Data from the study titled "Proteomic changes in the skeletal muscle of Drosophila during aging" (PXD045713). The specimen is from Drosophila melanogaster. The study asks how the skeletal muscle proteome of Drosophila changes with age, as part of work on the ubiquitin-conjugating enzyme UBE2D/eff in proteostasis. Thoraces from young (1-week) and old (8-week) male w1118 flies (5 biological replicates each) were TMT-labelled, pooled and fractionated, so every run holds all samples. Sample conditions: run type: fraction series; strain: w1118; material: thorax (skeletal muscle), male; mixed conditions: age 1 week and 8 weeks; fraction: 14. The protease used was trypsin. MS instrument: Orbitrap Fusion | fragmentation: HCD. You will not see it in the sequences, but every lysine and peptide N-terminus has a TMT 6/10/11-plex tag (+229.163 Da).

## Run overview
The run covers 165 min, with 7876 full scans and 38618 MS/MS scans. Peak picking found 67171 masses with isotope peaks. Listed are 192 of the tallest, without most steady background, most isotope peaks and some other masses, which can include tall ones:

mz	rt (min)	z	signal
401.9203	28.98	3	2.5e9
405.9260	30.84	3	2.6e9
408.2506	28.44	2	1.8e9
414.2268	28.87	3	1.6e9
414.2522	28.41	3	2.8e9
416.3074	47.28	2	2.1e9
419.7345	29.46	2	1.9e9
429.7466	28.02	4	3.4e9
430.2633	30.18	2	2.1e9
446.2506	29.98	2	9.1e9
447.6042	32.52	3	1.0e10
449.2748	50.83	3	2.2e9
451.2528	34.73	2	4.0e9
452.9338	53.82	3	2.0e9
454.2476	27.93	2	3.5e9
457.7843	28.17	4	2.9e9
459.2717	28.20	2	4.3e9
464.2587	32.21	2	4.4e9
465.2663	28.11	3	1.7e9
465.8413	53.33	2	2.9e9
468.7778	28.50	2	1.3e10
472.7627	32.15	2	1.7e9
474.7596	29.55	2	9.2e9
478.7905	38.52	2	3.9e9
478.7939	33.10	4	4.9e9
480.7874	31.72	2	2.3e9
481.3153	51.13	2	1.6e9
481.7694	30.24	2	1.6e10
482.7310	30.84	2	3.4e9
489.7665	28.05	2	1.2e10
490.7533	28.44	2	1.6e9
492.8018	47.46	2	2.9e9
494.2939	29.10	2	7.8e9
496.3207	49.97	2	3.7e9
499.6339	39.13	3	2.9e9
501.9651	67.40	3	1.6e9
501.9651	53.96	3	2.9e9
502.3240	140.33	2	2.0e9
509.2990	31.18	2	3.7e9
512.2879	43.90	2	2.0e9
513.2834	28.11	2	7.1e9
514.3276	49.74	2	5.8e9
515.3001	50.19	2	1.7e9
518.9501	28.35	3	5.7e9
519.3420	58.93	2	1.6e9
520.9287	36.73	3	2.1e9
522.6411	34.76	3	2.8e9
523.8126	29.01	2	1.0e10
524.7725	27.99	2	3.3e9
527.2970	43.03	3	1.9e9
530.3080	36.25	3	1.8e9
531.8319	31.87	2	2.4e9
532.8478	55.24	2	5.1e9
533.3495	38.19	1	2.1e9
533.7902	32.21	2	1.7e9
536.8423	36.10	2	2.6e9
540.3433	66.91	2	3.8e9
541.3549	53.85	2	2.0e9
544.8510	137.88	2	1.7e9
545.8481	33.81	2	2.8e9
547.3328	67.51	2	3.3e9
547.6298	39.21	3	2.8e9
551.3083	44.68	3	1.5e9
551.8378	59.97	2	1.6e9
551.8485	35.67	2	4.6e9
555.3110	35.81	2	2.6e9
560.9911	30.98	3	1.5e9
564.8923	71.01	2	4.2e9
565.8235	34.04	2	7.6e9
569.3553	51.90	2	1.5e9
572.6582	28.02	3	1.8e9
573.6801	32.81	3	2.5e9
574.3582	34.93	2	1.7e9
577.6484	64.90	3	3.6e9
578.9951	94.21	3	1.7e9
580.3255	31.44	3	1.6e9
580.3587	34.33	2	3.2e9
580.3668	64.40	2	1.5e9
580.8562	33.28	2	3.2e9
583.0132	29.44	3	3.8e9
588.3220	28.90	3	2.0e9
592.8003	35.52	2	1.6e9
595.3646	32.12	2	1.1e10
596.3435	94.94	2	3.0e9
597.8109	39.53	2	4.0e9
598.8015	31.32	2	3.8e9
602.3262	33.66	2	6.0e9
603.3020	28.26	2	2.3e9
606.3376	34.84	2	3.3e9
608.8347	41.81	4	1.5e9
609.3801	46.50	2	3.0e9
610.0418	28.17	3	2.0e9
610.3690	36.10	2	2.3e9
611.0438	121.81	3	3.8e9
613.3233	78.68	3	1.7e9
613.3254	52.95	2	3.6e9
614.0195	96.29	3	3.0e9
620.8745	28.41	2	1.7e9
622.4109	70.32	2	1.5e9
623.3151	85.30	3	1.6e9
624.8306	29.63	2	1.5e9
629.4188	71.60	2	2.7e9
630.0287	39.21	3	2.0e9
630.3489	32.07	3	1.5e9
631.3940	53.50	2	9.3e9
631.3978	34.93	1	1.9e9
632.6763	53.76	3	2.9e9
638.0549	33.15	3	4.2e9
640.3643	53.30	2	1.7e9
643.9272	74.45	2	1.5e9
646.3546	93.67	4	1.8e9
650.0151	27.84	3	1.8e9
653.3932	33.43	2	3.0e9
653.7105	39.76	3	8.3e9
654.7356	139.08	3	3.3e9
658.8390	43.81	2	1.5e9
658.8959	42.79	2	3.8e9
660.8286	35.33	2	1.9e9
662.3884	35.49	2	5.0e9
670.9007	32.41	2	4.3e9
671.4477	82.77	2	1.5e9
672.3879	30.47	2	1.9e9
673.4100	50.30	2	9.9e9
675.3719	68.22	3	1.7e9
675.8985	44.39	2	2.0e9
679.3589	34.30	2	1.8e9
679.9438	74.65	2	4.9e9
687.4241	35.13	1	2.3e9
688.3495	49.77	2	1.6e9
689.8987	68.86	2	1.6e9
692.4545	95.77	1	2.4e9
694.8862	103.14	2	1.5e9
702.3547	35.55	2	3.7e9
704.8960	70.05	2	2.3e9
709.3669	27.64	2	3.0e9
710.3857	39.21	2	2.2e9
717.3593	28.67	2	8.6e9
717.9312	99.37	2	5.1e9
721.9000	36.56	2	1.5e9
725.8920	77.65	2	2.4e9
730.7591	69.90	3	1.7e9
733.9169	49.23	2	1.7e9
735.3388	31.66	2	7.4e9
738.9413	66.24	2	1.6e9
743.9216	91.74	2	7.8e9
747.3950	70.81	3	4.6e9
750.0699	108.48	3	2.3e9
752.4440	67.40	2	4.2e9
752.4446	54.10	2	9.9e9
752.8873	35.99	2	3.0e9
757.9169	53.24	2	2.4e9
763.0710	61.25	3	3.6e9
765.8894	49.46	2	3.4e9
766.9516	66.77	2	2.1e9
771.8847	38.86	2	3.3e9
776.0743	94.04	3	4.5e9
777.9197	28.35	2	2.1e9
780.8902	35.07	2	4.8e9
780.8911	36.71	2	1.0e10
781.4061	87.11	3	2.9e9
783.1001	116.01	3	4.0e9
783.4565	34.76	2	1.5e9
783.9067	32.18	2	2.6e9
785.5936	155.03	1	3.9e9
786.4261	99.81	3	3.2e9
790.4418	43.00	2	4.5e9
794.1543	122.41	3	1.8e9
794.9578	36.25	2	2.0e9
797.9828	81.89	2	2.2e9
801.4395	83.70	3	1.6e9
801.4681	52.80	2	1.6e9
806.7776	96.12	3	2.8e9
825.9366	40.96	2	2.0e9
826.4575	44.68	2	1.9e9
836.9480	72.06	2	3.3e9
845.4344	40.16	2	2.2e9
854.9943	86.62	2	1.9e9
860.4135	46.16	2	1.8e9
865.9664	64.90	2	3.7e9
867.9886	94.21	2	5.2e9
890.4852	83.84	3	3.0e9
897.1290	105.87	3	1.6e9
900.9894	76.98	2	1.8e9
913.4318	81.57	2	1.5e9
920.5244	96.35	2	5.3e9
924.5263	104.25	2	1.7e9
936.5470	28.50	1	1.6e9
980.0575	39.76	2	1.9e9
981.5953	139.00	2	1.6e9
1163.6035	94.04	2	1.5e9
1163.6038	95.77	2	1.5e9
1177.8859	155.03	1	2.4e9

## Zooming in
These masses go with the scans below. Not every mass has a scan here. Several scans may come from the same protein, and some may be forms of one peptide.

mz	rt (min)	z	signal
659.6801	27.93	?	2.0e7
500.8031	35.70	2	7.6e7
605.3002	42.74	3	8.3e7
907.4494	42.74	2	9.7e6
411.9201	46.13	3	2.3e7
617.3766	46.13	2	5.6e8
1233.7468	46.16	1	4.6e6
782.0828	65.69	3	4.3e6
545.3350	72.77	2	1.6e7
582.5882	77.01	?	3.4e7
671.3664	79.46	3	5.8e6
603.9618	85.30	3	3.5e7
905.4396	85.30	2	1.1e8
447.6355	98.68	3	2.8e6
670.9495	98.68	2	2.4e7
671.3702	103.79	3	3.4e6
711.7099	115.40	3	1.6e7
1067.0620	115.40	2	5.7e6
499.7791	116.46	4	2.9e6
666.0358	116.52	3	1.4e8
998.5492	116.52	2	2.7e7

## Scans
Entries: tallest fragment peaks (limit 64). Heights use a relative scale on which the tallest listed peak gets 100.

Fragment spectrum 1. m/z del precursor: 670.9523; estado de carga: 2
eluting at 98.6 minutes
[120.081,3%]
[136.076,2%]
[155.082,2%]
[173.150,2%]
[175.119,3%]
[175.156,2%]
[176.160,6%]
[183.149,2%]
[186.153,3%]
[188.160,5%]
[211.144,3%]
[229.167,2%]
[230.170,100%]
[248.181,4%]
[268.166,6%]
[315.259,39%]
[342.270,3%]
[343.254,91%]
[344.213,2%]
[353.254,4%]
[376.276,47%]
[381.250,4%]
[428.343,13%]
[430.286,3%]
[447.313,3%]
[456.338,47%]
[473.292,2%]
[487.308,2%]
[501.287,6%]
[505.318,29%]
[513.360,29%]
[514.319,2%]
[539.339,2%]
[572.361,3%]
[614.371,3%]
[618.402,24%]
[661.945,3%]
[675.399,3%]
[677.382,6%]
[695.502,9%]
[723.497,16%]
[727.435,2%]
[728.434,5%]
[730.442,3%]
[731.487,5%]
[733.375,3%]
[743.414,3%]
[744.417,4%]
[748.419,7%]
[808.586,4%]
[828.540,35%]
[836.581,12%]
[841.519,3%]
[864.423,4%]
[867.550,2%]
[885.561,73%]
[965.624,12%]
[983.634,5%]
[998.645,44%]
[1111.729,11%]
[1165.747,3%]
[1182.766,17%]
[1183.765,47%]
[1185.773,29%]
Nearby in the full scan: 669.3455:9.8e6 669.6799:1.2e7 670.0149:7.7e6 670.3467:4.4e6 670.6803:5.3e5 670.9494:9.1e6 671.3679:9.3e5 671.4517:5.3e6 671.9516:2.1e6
Peptide matches:
* LIGPLLEK, probability 99%
Fragment annotation:
- 155.082: int. GP
- 183.149: int. PL-28
- 211.144: int. PL
- 230.170: whole tag
- 268.166: int. IGP
- 315.259: a1
- 343.254: b1
- 376.276: y1
- 381.250: int. IGPL
- 428.343: a2
- 456.338: b2
- 487.308: y2-18
- 505.318: y2
- 513.360: b3
- 618.402: y3
- 661.945: p-18(2+)
- 695.502: a5
- 723.497: b5
- 731.487: y4
- 808.586: a6
- 828.540: y5
- 836.581: b6
- 867.550: y6-18
- 885.561: y6
- 965.624: b7
- 998.645: y7

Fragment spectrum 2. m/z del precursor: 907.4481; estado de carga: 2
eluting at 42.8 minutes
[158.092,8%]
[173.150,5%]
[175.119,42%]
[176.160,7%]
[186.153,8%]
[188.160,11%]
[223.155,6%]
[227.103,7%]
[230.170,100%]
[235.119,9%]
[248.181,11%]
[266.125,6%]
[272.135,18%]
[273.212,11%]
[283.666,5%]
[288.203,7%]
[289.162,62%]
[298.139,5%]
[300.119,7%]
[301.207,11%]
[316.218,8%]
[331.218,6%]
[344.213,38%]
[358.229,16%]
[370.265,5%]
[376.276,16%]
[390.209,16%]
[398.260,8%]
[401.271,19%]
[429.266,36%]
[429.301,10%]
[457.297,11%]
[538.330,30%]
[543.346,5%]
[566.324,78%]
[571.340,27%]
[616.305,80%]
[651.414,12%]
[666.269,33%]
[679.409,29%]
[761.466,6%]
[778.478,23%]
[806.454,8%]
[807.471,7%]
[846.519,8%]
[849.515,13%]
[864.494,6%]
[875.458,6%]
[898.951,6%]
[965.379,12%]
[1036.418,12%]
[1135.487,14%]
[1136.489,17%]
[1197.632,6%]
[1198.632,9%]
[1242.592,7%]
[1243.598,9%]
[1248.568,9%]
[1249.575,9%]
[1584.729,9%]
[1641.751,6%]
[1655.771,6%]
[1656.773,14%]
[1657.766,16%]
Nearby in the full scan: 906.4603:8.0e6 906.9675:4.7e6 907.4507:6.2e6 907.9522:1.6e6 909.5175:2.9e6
Peptide matches:
* AGAHIVAPSDMMDNR, probability 99%
Fragment annotation:
- 158.092: y1-17
- 175.119: y1
- 230.170: whole tag
- 266.125: int. GAH
- 272.135: y2-17
- 273.212: a1
- 289.162: y2
- 300.119: int. PSD
- 301.207: b1
- 358.229: b2
- 401.271: a3
- 429.266: b3
- 538.330: a4
- 566.324: b4
- 651.414: a5
- 666.269: y5
- 679.409: b5
- 778.478: b6
- 849.515: b7
- 965.379: y8
- 1036.418: y9
- 1135.487: y10
- 1136.489: y10 M+1
- 1248.568: y11
- 1249.575: y11 M+1

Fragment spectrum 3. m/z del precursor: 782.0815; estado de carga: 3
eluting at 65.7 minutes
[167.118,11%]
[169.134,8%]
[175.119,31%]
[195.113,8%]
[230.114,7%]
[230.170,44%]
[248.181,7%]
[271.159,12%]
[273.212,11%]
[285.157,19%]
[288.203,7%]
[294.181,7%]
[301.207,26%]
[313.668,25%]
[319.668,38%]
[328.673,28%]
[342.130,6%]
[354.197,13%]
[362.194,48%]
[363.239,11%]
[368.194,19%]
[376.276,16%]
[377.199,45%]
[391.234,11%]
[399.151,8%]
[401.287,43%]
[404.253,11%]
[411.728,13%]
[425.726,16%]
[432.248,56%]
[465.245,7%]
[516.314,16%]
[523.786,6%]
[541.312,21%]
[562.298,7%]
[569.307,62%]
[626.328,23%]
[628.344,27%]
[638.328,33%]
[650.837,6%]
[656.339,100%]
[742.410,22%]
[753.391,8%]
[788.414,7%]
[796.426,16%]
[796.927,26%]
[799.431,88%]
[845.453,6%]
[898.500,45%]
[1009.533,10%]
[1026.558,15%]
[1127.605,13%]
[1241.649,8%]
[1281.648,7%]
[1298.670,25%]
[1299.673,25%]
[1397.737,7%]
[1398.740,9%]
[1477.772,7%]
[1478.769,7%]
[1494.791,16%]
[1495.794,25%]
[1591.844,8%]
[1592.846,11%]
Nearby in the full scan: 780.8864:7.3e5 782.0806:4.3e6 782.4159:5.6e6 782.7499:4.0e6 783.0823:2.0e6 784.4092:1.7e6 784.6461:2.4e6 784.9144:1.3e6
Peptide matches:
* AMHSPPPVGNTQVGPEDLIR, probability 99%
Fragment annotation:
- 167.118: int. PP-28
- 175.119: y1
- 195.113: int. PP
- 230.114: int. TQ
- 230.170: whole tag
- 273.212: a1
- 285.157: b3(2+)
- 288.203: y2
- 294.181: int. PPV
- 301.207: b1
- 319.668: b4-18(2+)
- 328.673: b4(2+)
- 342.130: int. PED
- 368.194: b5-18(2+)
- 377.199: b5(2+)
- 391.234: int. PPPV
- 399.151: int. GPED
- 401.287: y3
- 404.253: a2
- 425.726: b6(2+)
- 432.248: b2
- 465.245: b7-18(2+)
- 516.314: y4
- 523.786: b8(2+)
- 541.312: a3
- 562.298: int. PPPVGN
- 569.307: b3
- 628.344: a4
- 638.328: b4-18
- 650.837: b11-18(2+)
- 656.339: b4
- 742.410: y6
- 753.391: b5
- 796.426: y15(2+)
- 796.927: y15(2+) M+1
- 799.431: y7
- 898.500: y8
- 1009.533: y9-17
- 1026.558: y9
- 1127.605: y10
- 1241.649: y11
- 1281.648: y12-17
- 1298.670: y12
- 1299.673: y12 M+1
- 1397.737: y13
- 1398.740: y13 M+1
- 1477.772: y14-17
- 1478.769: y14-17 M+1
- 1494.791: y14
- 1495.794: y14 M+1
- 1591.844: y15
- 1592.846: y15 M+1

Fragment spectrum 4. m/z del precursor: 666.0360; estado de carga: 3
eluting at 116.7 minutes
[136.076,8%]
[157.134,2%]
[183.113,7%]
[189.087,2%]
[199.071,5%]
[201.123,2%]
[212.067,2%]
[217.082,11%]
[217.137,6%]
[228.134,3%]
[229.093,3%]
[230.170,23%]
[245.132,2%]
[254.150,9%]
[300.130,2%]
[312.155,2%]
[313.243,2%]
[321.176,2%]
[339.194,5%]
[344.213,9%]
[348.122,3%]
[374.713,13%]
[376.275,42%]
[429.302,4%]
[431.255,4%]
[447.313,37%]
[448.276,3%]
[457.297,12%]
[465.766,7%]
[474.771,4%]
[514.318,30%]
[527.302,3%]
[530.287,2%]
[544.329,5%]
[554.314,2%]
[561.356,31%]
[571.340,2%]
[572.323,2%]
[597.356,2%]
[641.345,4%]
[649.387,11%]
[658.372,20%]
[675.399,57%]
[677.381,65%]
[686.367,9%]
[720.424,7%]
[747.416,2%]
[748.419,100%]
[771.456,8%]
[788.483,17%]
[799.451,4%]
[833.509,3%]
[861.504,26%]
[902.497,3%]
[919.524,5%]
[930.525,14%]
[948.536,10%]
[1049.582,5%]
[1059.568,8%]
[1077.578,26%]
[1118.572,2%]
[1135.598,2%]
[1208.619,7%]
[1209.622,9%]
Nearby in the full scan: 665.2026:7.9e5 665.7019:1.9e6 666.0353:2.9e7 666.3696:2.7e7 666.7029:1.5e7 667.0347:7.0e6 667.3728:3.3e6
Peptide matches:
* NLGYAISEMINNAK, probability 99%
Fragment annotation:
- 136.076: Y immonium
- 183.113: int. IS-18
- 189.087: int. SE-28
- 199.071: int. SE-18
- 201.123: int. IS
- 217.082: int. SE
- 217.137: int. MI-28
- 228.134: int. IN
- 229.093: int. NN
- 230.170: whole tag
- 245.132: int. MI
- 300.130: int. NNA
- 344.213: b1
- 348.122: int. SEM
- 376.275: y1
- 429.302: a2
- 447.313: y2
- 457.297: b2
- 514.318: b3
- 544.329: y3-17
- 561.356: y3
- 649.387: a4
- 658.372: y4-17
- 675.399: y4
- 677.381: b4
- 720.424: a5
- 748.419: b5
- 771.456: y5-17
- 788.483: y5
- 833.509: a6
- 861.504: b6
- 902.497: y6-17
- 919.524: y6
- 930.525: b7-18
- 948.536: b7
- 1049.582: a8
- 1059.568: b8-18
- 1077.578: b8
- 1118.572: y8-17
- 1135.598: y8
- 1208.619: b9
- 1209.622: b9 M+1

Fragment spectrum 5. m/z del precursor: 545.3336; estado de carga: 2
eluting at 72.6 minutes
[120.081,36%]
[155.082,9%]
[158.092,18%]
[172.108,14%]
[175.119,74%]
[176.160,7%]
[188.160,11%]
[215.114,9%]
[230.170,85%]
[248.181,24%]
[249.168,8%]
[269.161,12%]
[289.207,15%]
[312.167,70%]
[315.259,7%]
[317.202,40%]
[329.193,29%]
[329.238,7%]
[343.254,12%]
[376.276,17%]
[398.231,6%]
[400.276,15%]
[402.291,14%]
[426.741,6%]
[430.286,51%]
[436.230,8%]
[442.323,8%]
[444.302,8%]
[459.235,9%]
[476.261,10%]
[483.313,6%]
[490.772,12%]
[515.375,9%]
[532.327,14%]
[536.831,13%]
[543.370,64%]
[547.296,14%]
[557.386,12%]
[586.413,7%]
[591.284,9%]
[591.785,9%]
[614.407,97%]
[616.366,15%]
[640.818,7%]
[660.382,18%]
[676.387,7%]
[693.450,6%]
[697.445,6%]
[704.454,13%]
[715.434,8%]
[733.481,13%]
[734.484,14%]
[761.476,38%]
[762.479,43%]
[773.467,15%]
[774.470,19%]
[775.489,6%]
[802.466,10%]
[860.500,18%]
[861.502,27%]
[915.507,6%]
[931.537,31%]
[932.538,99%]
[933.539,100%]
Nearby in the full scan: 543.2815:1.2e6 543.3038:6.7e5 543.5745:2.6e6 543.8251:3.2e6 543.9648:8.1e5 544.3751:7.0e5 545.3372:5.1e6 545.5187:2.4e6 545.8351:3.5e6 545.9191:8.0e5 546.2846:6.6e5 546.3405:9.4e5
Peptide matches:
* SLLAFPGR, probability 99%
Fragment annotation:
- 120.081: F immonium
- 155.082: int. PG
- 158.092: y1-17
- 175.119: y1
- 215.114: y2-17
- 230.170: whole tag
- 289.207: a1
- 312.167: y3-17
- 317.202: b1
- 329.193: y3
- 402.291: a2
- 430.286: b2
- 459.235: y4-17
- 476.261: y4
- 515.375: a3
- 543.370: b3
- 547.296: y5
- 586.413: a4
- 614.407: b4
- 660.382: y6
- 733.481: a5
- 761.476: b5
- 773.467: y7

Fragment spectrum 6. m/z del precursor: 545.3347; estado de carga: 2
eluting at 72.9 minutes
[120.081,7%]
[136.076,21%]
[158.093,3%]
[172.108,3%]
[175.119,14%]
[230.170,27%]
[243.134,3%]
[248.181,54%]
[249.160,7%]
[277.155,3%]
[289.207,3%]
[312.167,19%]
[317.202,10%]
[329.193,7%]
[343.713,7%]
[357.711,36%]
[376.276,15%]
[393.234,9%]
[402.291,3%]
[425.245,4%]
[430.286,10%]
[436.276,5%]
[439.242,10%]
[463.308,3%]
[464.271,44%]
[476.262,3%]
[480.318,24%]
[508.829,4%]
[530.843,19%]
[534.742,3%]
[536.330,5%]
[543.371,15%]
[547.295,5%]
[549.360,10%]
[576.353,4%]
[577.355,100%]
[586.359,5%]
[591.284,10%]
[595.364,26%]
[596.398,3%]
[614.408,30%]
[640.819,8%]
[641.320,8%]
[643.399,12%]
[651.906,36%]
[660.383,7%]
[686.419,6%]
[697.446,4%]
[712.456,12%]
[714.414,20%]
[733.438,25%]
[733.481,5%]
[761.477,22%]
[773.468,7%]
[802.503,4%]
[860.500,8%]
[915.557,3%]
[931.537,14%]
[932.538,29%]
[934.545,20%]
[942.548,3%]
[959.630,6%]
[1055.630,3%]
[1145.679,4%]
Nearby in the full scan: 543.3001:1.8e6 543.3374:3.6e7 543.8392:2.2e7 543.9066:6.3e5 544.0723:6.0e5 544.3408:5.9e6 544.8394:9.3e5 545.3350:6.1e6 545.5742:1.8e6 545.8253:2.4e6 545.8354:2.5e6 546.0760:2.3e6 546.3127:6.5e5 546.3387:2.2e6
The same precursor as scan 5 and at about the same time. Shared peaks include that scan's b4, b5, y1, y3, y4, y5, y6 and y7.
Peptide matches:
* SLLAFPGR, probability 99%
Fragment annotation:
- 120.081: F immonium
- 158.093: y1-17
- 175.119: y1
- 230.170: whole tag
- 289.207: a1
- 312.167: y3-17
- 317.202: b1
- 329.193: y3
- 402.291: a2
- 430.286: b2
- 476.262: y4
- 536.330: p-18(2+)
- 543.371: b3
- 547.295: y5
- 596.398: b4-18
- 614.408: b4
- 660.383: y6
- 733.481: a5
- 761.477: b5
- 773.468: y7
- 915.557: b7

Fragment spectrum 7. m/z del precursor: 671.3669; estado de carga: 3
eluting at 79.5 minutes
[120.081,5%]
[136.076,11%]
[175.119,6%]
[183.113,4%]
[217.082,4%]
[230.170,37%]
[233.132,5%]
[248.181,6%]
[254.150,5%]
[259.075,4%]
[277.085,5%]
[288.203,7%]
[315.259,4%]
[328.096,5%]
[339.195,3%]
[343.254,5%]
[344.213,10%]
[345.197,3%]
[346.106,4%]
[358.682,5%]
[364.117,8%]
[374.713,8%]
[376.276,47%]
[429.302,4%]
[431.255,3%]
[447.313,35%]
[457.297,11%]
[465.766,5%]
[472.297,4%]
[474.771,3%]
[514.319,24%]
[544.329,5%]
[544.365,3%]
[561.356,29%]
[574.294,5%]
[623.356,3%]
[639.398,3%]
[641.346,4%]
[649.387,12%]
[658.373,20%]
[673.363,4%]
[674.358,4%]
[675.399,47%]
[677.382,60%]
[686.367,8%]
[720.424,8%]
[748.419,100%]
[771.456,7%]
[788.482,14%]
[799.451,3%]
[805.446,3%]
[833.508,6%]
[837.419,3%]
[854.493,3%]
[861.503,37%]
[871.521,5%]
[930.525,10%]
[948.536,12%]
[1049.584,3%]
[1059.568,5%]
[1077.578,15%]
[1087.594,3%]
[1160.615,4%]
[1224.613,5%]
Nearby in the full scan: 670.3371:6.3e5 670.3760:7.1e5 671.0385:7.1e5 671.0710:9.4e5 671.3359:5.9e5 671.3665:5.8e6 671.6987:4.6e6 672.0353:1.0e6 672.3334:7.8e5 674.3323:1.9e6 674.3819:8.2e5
Compared with scan 4, this peptide measures about 15.99 Da heavier. Recurring here: scan 4's b6, b7, b8, y1, y2, y3, y4 and y5. Shifted by that mass: scan 4's b9 to 1224.613.
Peptide matches:
* NLGYAISEM(ox)INNAK, probability 99%
Fragment annotation:
- 136.076: Y immonium
- 217.082: int. SE
- 230.170: whole tag
- 259.075: int. EM(ox)-18
- 277.085: int. EM(ox)
- 344.213: b1
- 346.106: int. SEM(ox)-18
- 364.117: int. SEM(ox)
- 376.276: y1
- 429.302: a2
- 447.313: y2
- 457.297: b2
- 514.319: b3
- 544.329: y3-17
- 561.356: y3
- 649.387: a4
- 658.373: y4-17
- 675.399: y4
- 677.382: b4
- 720.424: a5
- 748.419: b5
- 771.456: y5-17
- 788.482: y5
- 833.508: a6
- 861.503: b6
- 871.521: y6-64
- 930.525: b7-18
- 948.536: b7
- 1049.584: a8
- 1059.568: b8-18
- 1077.578: b8
- 1087.594: y8-64
- 1160.615: b9-64
- 1224.613: b9

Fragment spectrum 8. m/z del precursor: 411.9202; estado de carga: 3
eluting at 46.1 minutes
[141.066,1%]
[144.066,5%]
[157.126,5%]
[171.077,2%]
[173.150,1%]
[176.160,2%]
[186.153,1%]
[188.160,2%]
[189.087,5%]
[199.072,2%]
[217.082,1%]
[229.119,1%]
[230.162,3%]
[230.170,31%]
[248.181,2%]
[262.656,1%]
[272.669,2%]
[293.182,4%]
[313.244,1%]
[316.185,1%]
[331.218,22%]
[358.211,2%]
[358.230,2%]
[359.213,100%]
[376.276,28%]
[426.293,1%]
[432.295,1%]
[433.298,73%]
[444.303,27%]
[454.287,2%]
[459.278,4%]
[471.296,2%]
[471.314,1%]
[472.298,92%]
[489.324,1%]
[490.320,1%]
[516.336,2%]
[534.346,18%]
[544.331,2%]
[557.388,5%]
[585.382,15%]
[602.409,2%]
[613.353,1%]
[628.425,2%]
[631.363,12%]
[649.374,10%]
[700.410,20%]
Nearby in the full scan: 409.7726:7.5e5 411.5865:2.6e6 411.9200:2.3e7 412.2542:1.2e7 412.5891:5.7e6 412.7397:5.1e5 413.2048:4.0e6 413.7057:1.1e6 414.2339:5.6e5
Peptide matches:
* ELIDTGK, probability 99%
Fragment annotation:
- 189.087: int. DT-28
- 199.072: int. DT-18
- 217.082: int. DT
- 229.119: int. ID
- 230.170: whole tag
- 316.185: y4-18(2+)
- 331.218: a1
- 359.213: b1
- 376.276: y1
- 433.298: y2
- 444.303: a2
- 454.287: b2-18
- 472.298: b2
- 516.336: y3-18
- 534.346: y3
- 557.388: a3
- 585.382: b3
- 631.363: y4-18
- 649.374: y4
- 700.410: b4

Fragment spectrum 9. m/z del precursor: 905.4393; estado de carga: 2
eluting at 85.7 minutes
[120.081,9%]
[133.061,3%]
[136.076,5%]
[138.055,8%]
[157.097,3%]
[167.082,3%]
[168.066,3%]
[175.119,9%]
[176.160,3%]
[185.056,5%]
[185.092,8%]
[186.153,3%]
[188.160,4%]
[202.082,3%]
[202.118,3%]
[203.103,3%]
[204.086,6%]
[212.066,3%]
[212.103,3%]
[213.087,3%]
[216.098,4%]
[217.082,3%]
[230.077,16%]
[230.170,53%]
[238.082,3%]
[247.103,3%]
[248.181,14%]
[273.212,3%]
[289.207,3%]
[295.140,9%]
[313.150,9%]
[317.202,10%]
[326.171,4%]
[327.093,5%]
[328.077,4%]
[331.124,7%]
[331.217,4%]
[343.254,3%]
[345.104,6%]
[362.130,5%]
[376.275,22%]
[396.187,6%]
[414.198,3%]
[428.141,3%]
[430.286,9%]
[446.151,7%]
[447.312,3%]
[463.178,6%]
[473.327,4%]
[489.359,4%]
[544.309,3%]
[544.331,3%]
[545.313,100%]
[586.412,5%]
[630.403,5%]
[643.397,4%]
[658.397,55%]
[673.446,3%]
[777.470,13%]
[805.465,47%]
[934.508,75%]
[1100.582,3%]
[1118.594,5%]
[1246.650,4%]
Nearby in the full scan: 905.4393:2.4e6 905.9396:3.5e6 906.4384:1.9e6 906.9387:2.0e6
Peptide matches:
* SLDIFEPSQTTDNN, probability 99%
Fragment annotation:
- 120.081: F immonium
- 133.061: y1
- 157.097: int. PS-28
- 167.082: int. PS-18
- 185.092: int. PS
- 203.103: int. TT
- 216.098: int. SQ
- 217.082: int. TD
- 230.077: y2-17
- 230.170: whole tag
- 247.103: y2
- 289.207: a1
- 295.140: int. PSQ-18
- 313.150: int. PSQ
- 317.202: b1
- 331.124: int. TDN
- 345.104: y3-17
- 362.130: y3
- 414.198: int. PSQT
- 430.286: b2
- 446.151: y4-17
- 463.178: y4
- 545.313: b3
- 630.403: a4
- 658.397: b4
- 777.470: a5
- 805.465: b5
- 934.508: b6
- 1100.582: b8-18
- 1118.594: b8
- 1246.650: b9

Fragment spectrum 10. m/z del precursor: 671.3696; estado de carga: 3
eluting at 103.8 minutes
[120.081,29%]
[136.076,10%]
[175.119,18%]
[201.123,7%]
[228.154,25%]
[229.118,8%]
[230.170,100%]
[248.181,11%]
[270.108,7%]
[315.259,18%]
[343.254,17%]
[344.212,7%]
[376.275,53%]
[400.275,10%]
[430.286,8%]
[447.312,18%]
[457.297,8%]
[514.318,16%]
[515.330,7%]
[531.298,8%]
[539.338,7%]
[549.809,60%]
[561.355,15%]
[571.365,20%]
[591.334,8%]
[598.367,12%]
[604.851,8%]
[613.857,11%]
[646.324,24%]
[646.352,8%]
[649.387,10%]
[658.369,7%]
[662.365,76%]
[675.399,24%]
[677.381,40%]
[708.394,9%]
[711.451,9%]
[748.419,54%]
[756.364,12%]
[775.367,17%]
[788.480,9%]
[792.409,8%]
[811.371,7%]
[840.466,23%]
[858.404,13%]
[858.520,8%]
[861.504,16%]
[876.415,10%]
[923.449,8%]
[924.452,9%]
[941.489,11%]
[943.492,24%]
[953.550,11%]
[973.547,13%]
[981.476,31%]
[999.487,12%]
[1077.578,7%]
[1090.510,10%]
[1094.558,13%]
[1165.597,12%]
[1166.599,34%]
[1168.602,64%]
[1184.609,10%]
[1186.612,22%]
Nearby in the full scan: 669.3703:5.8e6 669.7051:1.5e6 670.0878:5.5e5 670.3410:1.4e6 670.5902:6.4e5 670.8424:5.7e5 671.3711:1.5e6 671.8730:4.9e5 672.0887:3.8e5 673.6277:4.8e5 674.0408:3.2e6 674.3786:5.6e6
The same precursor as scan 7, but 24 min later. Recurring here: that scan's b5, b6, b8, y1, y2, y3, y4 and y5.
Peptide matches:
* NLGYAISEM(ox)INNAK, probability 99%
Fragment annotation:
- 136.076: Y immonium
- 230.170: whole tag
- 344.212: b1
- 376.275: y1
- 430.286: y2-17
- 447.312: y2
- 457.297: b2
- 514.318: b3
- 561.355: y3
- 649.387: a4
- 658.369: y4-17
- 675.399: y4
- 677.381: b4
- 748.419: b5
- 788.480: y5
- 861.504: b6
- 1077.578: b8

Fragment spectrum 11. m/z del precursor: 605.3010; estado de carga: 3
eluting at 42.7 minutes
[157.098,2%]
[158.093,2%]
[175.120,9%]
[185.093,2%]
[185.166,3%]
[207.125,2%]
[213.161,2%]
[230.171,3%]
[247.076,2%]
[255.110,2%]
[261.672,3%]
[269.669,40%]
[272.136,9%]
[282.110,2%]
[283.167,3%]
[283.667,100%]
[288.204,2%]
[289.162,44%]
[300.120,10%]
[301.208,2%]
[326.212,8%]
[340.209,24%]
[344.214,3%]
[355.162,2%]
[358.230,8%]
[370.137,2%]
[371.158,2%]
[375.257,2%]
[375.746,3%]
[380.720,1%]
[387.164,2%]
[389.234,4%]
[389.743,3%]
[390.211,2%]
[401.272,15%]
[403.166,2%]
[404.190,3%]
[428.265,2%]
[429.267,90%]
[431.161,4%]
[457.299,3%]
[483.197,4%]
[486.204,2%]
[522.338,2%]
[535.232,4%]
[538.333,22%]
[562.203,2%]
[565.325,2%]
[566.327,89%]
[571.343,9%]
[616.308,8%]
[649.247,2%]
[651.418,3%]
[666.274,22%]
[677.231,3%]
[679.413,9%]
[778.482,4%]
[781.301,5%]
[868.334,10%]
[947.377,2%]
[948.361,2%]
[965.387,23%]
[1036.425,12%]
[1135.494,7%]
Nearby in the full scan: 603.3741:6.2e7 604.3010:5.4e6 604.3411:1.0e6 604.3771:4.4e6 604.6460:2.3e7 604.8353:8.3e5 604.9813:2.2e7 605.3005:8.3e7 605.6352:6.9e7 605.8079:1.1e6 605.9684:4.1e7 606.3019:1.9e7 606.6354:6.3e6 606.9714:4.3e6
The same neutral mass as scan 2, at another charge and at about the same time. Recurring here: that scan's b5, b6, y1, y2, y5, y8, y9 and y10.
Peptide matches:
* AGAHIVAPSDMMDNR, probability 99%
Fragment annotation:
- 157.098: int. PS-28
- 158.093: y1-17
- 175.120: y1
- 185.093: int. PS
- 185.166: int. IV-28
- 213.161: int. IV
- 230.171: whole tag
- 247.076: int. DM
- 272.136: y2-17
- 282.110: int. PSD-18
- 283.667: b4(2+)
- 289.162: y2
- 300.120: int. PSD
- 301.208: b1
- 340.209: b5(2+)
- 358.230: b2
- 371.158: int. APSD
- 387.164: y3-17
- 389.743: b6(2+)
- 401.272: a3
- 404.190: y3
- 429.267: b3
- 431.161: int. PSDM
- 483.197: y8(2+)
- 535.232: y4
- 538.333: a4
- 562.203: int. PSDMM
- 566.327: b4
- 649.247: y5-17
- 651.418: a5
- 666.274: y5
- 677.231: int. PSDMMD
- 679.413: b5
- 778.482: b6
- 781.301: y6
- 868.334: y7
- 947.377: y8-18
- 948.361: y8-17
- 965.387: y8
- 1036.425: y9
- 1135.494: y10

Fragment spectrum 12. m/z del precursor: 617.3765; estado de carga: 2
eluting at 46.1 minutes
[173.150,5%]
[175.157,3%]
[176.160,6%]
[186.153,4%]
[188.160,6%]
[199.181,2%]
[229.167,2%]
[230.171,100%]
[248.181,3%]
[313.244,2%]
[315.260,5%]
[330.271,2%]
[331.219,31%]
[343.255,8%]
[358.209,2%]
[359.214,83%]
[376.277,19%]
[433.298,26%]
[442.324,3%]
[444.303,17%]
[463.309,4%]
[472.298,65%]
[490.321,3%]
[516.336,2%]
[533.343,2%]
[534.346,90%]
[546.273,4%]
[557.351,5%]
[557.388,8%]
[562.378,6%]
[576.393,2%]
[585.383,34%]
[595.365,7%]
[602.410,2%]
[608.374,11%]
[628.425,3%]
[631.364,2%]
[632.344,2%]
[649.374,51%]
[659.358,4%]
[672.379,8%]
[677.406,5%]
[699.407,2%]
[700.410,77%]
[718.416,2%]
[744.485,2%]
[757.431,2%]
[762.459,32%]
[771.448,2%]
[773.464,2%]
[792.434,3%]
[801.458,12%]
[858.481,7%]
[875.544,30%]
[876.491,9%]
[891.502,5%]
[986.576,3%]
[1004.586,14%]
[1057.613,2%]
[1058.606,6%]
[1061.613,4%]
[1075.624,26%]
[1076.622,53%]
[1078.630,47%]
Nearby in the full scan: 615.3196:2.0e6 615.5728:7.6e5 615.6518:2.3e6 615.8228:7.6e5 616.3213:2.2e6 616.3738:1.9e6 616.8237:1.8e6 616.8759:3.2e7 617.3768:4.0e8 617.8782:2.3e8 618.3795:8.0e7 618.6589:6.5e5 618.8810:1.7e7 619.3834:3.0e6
The same neutral mass as scan 8, at another charge and at about the same time. Shared peaks include that scan's b1, b2, b3, b4, y1, y2, y3 and y4.
Peptide matches:
* ELIDTGK, probability 99%
Fragment annotation:
- 230.171: whole tag
- 331.219: a1
- 359.214: b1
- 376.277: y1
- 433.298: y2
- 444.303: a2
- 472.298: b2
- 516.336: y3-18
- 534.346: y3
- 557.388: a3
- 585.383: b3
- 608.374: p-18(2+)
- 631.364: y4-18
- 632.344: y4-17
- 649.374: y4
- 700.410: b4
- 762.459: y5
- 773.464: a5
- 801.458: b5
- 858.481: b6
- 875.544: y6

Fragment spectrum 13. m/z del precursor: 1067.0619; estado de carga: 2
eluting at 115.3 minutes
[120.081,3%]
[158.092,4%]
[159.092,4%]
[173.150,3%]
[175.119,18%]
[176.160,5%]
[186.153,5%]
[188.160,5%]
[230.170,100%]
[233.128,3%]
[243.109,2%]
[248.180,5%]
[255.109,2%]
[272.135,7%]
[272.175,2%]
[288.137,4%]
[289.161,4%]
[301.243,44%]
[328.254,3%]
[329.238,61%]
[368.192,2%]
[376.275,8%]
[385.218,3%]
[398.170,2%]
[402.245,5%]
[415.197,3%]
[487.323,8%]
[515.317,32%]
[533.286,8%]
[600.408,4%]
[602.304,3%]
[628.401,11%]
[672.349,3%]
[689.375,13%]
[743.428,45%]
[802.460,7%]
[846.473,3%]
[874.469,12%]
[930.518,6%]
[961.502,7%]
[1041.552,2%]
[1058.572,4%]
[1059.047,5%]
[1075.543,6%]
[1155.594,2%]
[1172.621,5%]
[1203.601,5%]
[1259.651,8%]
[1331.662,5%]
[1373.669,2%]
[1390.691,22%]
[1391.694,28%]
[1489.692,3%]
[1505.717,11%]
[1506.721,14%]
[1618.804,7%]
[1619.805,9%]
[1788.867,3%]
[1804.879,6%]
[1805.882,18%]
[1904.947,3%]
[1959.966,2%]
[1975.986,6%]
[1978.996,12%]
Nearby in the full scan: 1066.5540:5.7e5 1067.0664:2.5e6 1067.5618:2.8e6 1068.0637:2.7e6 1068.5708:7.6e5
Peptide matches:
* VWLDMSNQQIGVMLNR, probability 99%
Fragment annotation:
- 158.092: y1-17
- 159.092: W immonium
- 175.119: y1
- 230.170: whole tag
- 243.109: int. NQ
- 272.135: y2-17
- 288.137: int. GVM
- 289.161: y2
- 301.243: a1
- 329.238: b1
- 385.218: y3-17
- 402.245: y3
- 415.197: int. WLD
- 487.323: a2
- 515.317: b2
- 533.286: y4
- 600.408: a3
- 628.401: b3
- 672.349: y6-17
- 689.375: y6
- 743.428: b4
- 802.460: y7
- 846.473: a5
- 874.469: b5
- 930.518: y8
- 961.502: b6
- 1041.552: y9-17
- 1058.572: y9
- 1075.543: b7
- 1155.594: y10-17
- 1172.621: y10
- 1203.601: b8
- 1259.651: y11
- 1331.662: b9
- 1373.669: y12-17
- 1390.691: y12
- 1391.694: y12 M+1
- 1505.717: y13
- 1506.721: y13 M+1
- 1618.804: y14
- 1619.805: y14 M+1
- 1804.879: y15

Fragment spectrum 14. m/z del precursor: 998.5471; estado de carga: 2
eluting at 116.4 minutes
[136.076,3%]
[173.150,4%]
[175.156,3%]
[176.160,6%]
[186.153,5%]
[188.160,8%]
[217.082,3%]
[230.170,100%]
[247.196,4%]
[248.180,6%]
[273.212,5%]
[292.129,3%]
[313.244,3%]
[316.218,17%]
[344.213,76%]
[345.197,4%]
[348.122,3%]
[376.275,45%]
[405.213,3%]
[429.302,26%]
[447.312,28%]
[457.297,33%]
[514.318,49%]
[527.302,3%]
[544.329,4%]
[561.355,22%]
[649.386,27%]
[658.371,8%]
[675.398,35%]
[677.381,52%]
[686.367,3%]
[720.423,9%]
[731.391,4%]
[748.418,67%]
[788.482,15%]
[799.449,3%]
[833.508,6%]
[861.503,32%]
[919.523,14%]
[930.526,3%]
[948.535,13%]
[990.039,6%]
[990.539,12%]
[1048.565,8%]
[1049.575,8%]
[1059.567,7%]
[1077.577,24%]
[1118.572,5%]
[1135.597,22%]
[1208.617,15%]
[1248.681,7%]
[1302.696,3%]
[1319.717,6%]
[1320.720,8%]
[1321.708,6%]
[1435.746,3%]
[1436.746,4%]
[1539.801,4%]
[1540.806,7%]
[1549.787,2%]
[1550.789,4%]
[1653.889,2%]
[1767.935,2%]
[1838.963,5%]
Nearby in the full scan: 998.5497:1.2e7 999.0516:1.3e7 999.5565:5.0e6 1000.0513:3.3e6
Same neutral mass as scan 4, in a different charge state and at about the same time. Recurring here: that scan's b9, y1, y2, y3, y4, y5, y6 and y8.
Peptide matches:
* NLGYAISEMINNAK, probability 99%
Fragment annotation:
- 136.076: Y immonium
- 217.082: int. SE
- 230.170: whole tag
- 292.129: int. GYA
- 316.218: a1
- 344.213: b1
- 348.122: int. SEM
- 376.275: y1
- 405.213: int. LGYA
- 429.302: a2
- 447.312: y2
- 457.297: b2
- 514.318: b3
- 544.329: y3-17
- 561.355: y3
- 649.386: a4
- 658.371: y4-17
- 675.398: y4
- 677.381: b4
- 720.423: a5
- 731.391: b5-17
- 748.418: b5
- 788.482: y5
- 833.508: a6
- 861.503: b6
- 919.523: y6
- 930.526: b7-18
- 948.535: b7
- 990.039: p-17(2+)
- 990.539: p-17(2+) M+1
- 1048.565: y7
- 1049.575: a8
- 1059.567: b8-18
- 1077.577: b8
- 1118.572: y8-17
- 1135.597: y8
- 1208.617: b9
- 1248.681: y9
- 1302.696: y10-17
- 1319.717: y10
- 1320.720: y10 M+1
- 1321.708: b10
- 1435.746: b11
- 1436.746: b11 M+1
- 1539.801: y12
- 1540.806: y12 M+1
- 1549.787: b12
- 1550.789: b12 M+1

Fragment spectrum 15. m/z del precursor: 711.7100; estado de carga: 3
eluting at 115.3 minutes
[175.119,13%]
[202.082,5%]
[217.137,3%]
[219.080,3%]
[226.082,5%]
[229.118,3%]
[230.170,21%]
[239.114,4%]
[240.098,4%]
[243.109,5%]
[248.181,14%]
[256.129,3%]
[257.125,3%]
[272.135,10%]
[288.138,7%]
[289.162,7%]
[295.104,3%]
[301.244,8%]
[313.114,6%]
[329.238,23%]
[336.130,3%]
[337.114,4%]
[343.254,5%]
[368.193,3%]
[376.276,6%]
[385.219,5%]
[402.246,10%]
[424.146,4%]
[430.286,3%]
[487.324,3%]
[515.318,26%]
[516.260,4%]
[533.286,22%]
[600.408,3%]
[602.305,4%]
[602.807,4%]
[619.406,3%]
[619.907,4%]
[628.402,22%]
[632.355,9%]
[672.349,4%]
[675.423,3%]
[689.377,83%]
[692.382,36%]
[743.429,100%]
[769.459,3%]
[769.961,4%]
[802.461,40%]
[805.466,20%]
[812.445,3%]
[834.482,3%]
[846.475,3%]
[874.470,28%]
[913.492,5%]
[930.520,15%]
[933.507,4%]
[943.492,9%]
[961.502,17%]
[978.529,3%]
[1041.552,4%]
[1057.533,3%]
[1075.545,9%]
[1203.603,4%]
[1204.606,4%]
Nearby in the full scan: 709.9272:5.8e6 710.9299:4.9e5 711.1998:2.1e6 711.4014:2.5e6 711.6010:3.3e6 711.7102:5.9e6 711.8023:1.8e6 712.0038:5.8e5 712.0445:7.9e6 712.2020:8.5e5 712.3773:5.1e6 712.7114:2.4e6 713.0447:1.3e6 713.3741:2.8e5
Same neutral mass as scan 13, at another charge and at about the same time. The peaks in common include scan 13's b8, y1, y2, y3, y4, y6, y7 and y8.
Peptide matches:
* VWLDMSNQQIGVMLNR, probability 99%
Fragment annotation:
- 175.119: y1
- 202.082: int. SN
- 219.080: int. MS
- 229.118: int. LD
- 230.170: whole tag
- 243.109: int. NQ
- 257.125: int. QQ
- 272.135: y2-17
- 288.138: int. GVM
- 289.162: y2
- 301.244: a1
- 329.238: b1
- 385.219: y3-17
- 402.246: y3
- 487.324: a2
- 515.318: b2
- 516.260: y4-17
- 533.286: y4
- 600.408: a3
- 628.402: b3
- 632.355: y5
- 672.349: y6-17
- 689.377: y6
- 743.429: b4
- 802.461: y7
- 846.475: a5
- 874.470: b5
- 913.492: y8-17
- 930.520: y8
- 933.507: a6
- 943.492: b6-18
- 961.502: b6
- 1041.552: y9-17
- 1057.533: b7-18
- 1075.545: b7
- 1203.603: b8
- 1204.606: b8 M+1

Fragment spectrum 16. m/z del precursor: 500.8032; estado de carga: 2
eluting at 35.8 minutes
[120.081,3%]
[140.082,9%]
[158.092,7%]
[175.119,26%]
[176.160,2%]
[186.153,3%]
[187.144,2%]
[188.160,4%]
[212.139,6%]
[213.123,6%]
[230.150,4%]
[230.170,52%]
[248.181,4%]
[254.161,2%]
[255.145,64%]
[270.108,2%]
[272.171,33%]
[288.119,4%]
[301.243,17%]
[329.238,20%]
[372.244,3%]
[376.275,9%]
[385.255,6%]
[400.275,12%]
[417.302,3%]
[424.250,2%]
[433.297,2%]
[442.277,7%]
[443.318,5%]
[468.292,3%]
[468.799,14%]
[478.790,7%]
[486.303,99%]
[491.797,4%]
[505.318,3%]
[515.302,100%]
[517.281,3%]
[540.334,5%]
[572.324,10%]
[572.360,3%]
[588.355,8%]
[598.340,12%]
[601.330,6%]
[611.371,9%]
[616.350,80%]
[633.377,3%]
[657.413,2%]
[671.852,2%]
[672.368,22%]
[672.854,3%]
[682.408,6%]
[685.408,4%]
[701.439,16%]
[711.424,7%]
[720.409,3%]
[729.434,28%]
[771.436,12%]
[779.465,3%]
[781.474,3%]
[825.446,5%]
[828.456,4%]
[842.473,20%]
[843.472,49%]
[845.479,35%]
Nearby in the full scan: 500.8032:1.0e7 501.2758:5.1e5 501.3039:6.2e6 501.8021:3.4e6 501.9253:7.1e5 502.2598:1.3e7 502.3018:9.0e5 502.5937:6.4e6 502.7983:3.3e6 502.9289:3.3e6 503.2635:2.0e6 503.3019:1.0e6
Peptide matches:
* VADTIPR, probability 85%
* VADTLPR, probability 10%
Fragment annotation for the first candidate:
- 158.092: y1-17
- 175.119: y1
- 230.170: whole tag
- 254.161: y2-18
- 255.145: y2-17
- 270.108: int. ADT-18
- 272.171: y2
- 288.119: int. ADT
- 301.243: a1
- 329.238: b1
- 385.255: y3
- 400.275: b2
- 468.292: y4-18
- 486.303: y4
- 491.797: p-18(2+)
- 515.302: b3
- 588.355: a4
- 598.340: b4-18
- 601.330: y5
- 616.350: b4
- 672.368: y6
- 701.439: a5
- 711.424: b5-18
- 729.434: b5

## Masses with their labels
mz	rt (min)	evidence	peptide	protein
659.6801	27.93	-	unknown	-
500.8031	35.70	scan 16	VADTIPR	rhea
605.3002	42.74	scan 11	AGAHIVAPSDMMDNR	Pbgs
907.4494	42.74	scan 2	AGAHIVAPSDMMDNR	Pbgs
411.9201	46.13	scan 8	ELIDTGK	rhea
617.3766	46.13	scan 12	ELIDTGK	rhea
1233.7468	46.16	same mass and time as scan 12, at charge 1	ELIDTGK	rhea
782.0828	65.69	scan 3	AMHSPPPVGNTQVGPEDLIR	rhea
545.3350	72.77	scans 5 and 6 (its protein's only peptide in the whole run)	SLLAFPGR	LD32381p (Q9VHJ2) (rests on one peptide)
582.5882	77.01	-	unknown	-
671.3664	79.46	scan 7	NLGYAISEM(ox)INNAK	rhea
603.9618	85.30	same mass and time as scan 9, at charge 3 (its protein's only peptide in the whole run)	SLDIFEPSQTTDNN	LD37516p (Q9VC06) (rests on one peptide)
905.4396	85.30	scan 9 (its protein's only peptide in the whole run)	SLDIFEPSQTTDNN	LD37516p (Q9VC06) (rests on one peptide)
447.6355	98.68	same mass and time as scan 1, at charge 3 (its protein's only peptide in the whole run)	LIGPLLEK	twf (rests on one peptide)
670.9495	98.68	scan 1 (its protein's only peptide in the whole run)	LIGPLLEK	twf (rests on one peptide)
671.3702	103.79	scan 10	NLGYAISEM(ox)INNAK	rhea
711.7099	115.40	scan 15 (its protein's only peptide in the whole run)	VWLDMSNQQIGVMLNR	snu (rests on one peptide)
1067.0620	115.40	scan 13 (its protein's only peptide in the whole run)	VWLDMSNQQIGVMLNR	snu (rests on one peptide)
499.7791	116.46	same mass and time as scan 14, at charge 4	NLGYAISEMINNAK	rhea
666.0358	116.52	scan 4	NLGYAISEMINNAK	rhea
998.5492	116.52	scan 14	NLGYAISEMINNAK	rhea

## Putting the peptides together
- Scans 3, 4, 7, 8, 10, 12, 14 and 16: 4 peptides of Rhea, isoform B (rhea, Q9VSL8). These scans cover residues 977-983, 1412-1425, 2168-2187 and 2376-2382 of its 2836 residues.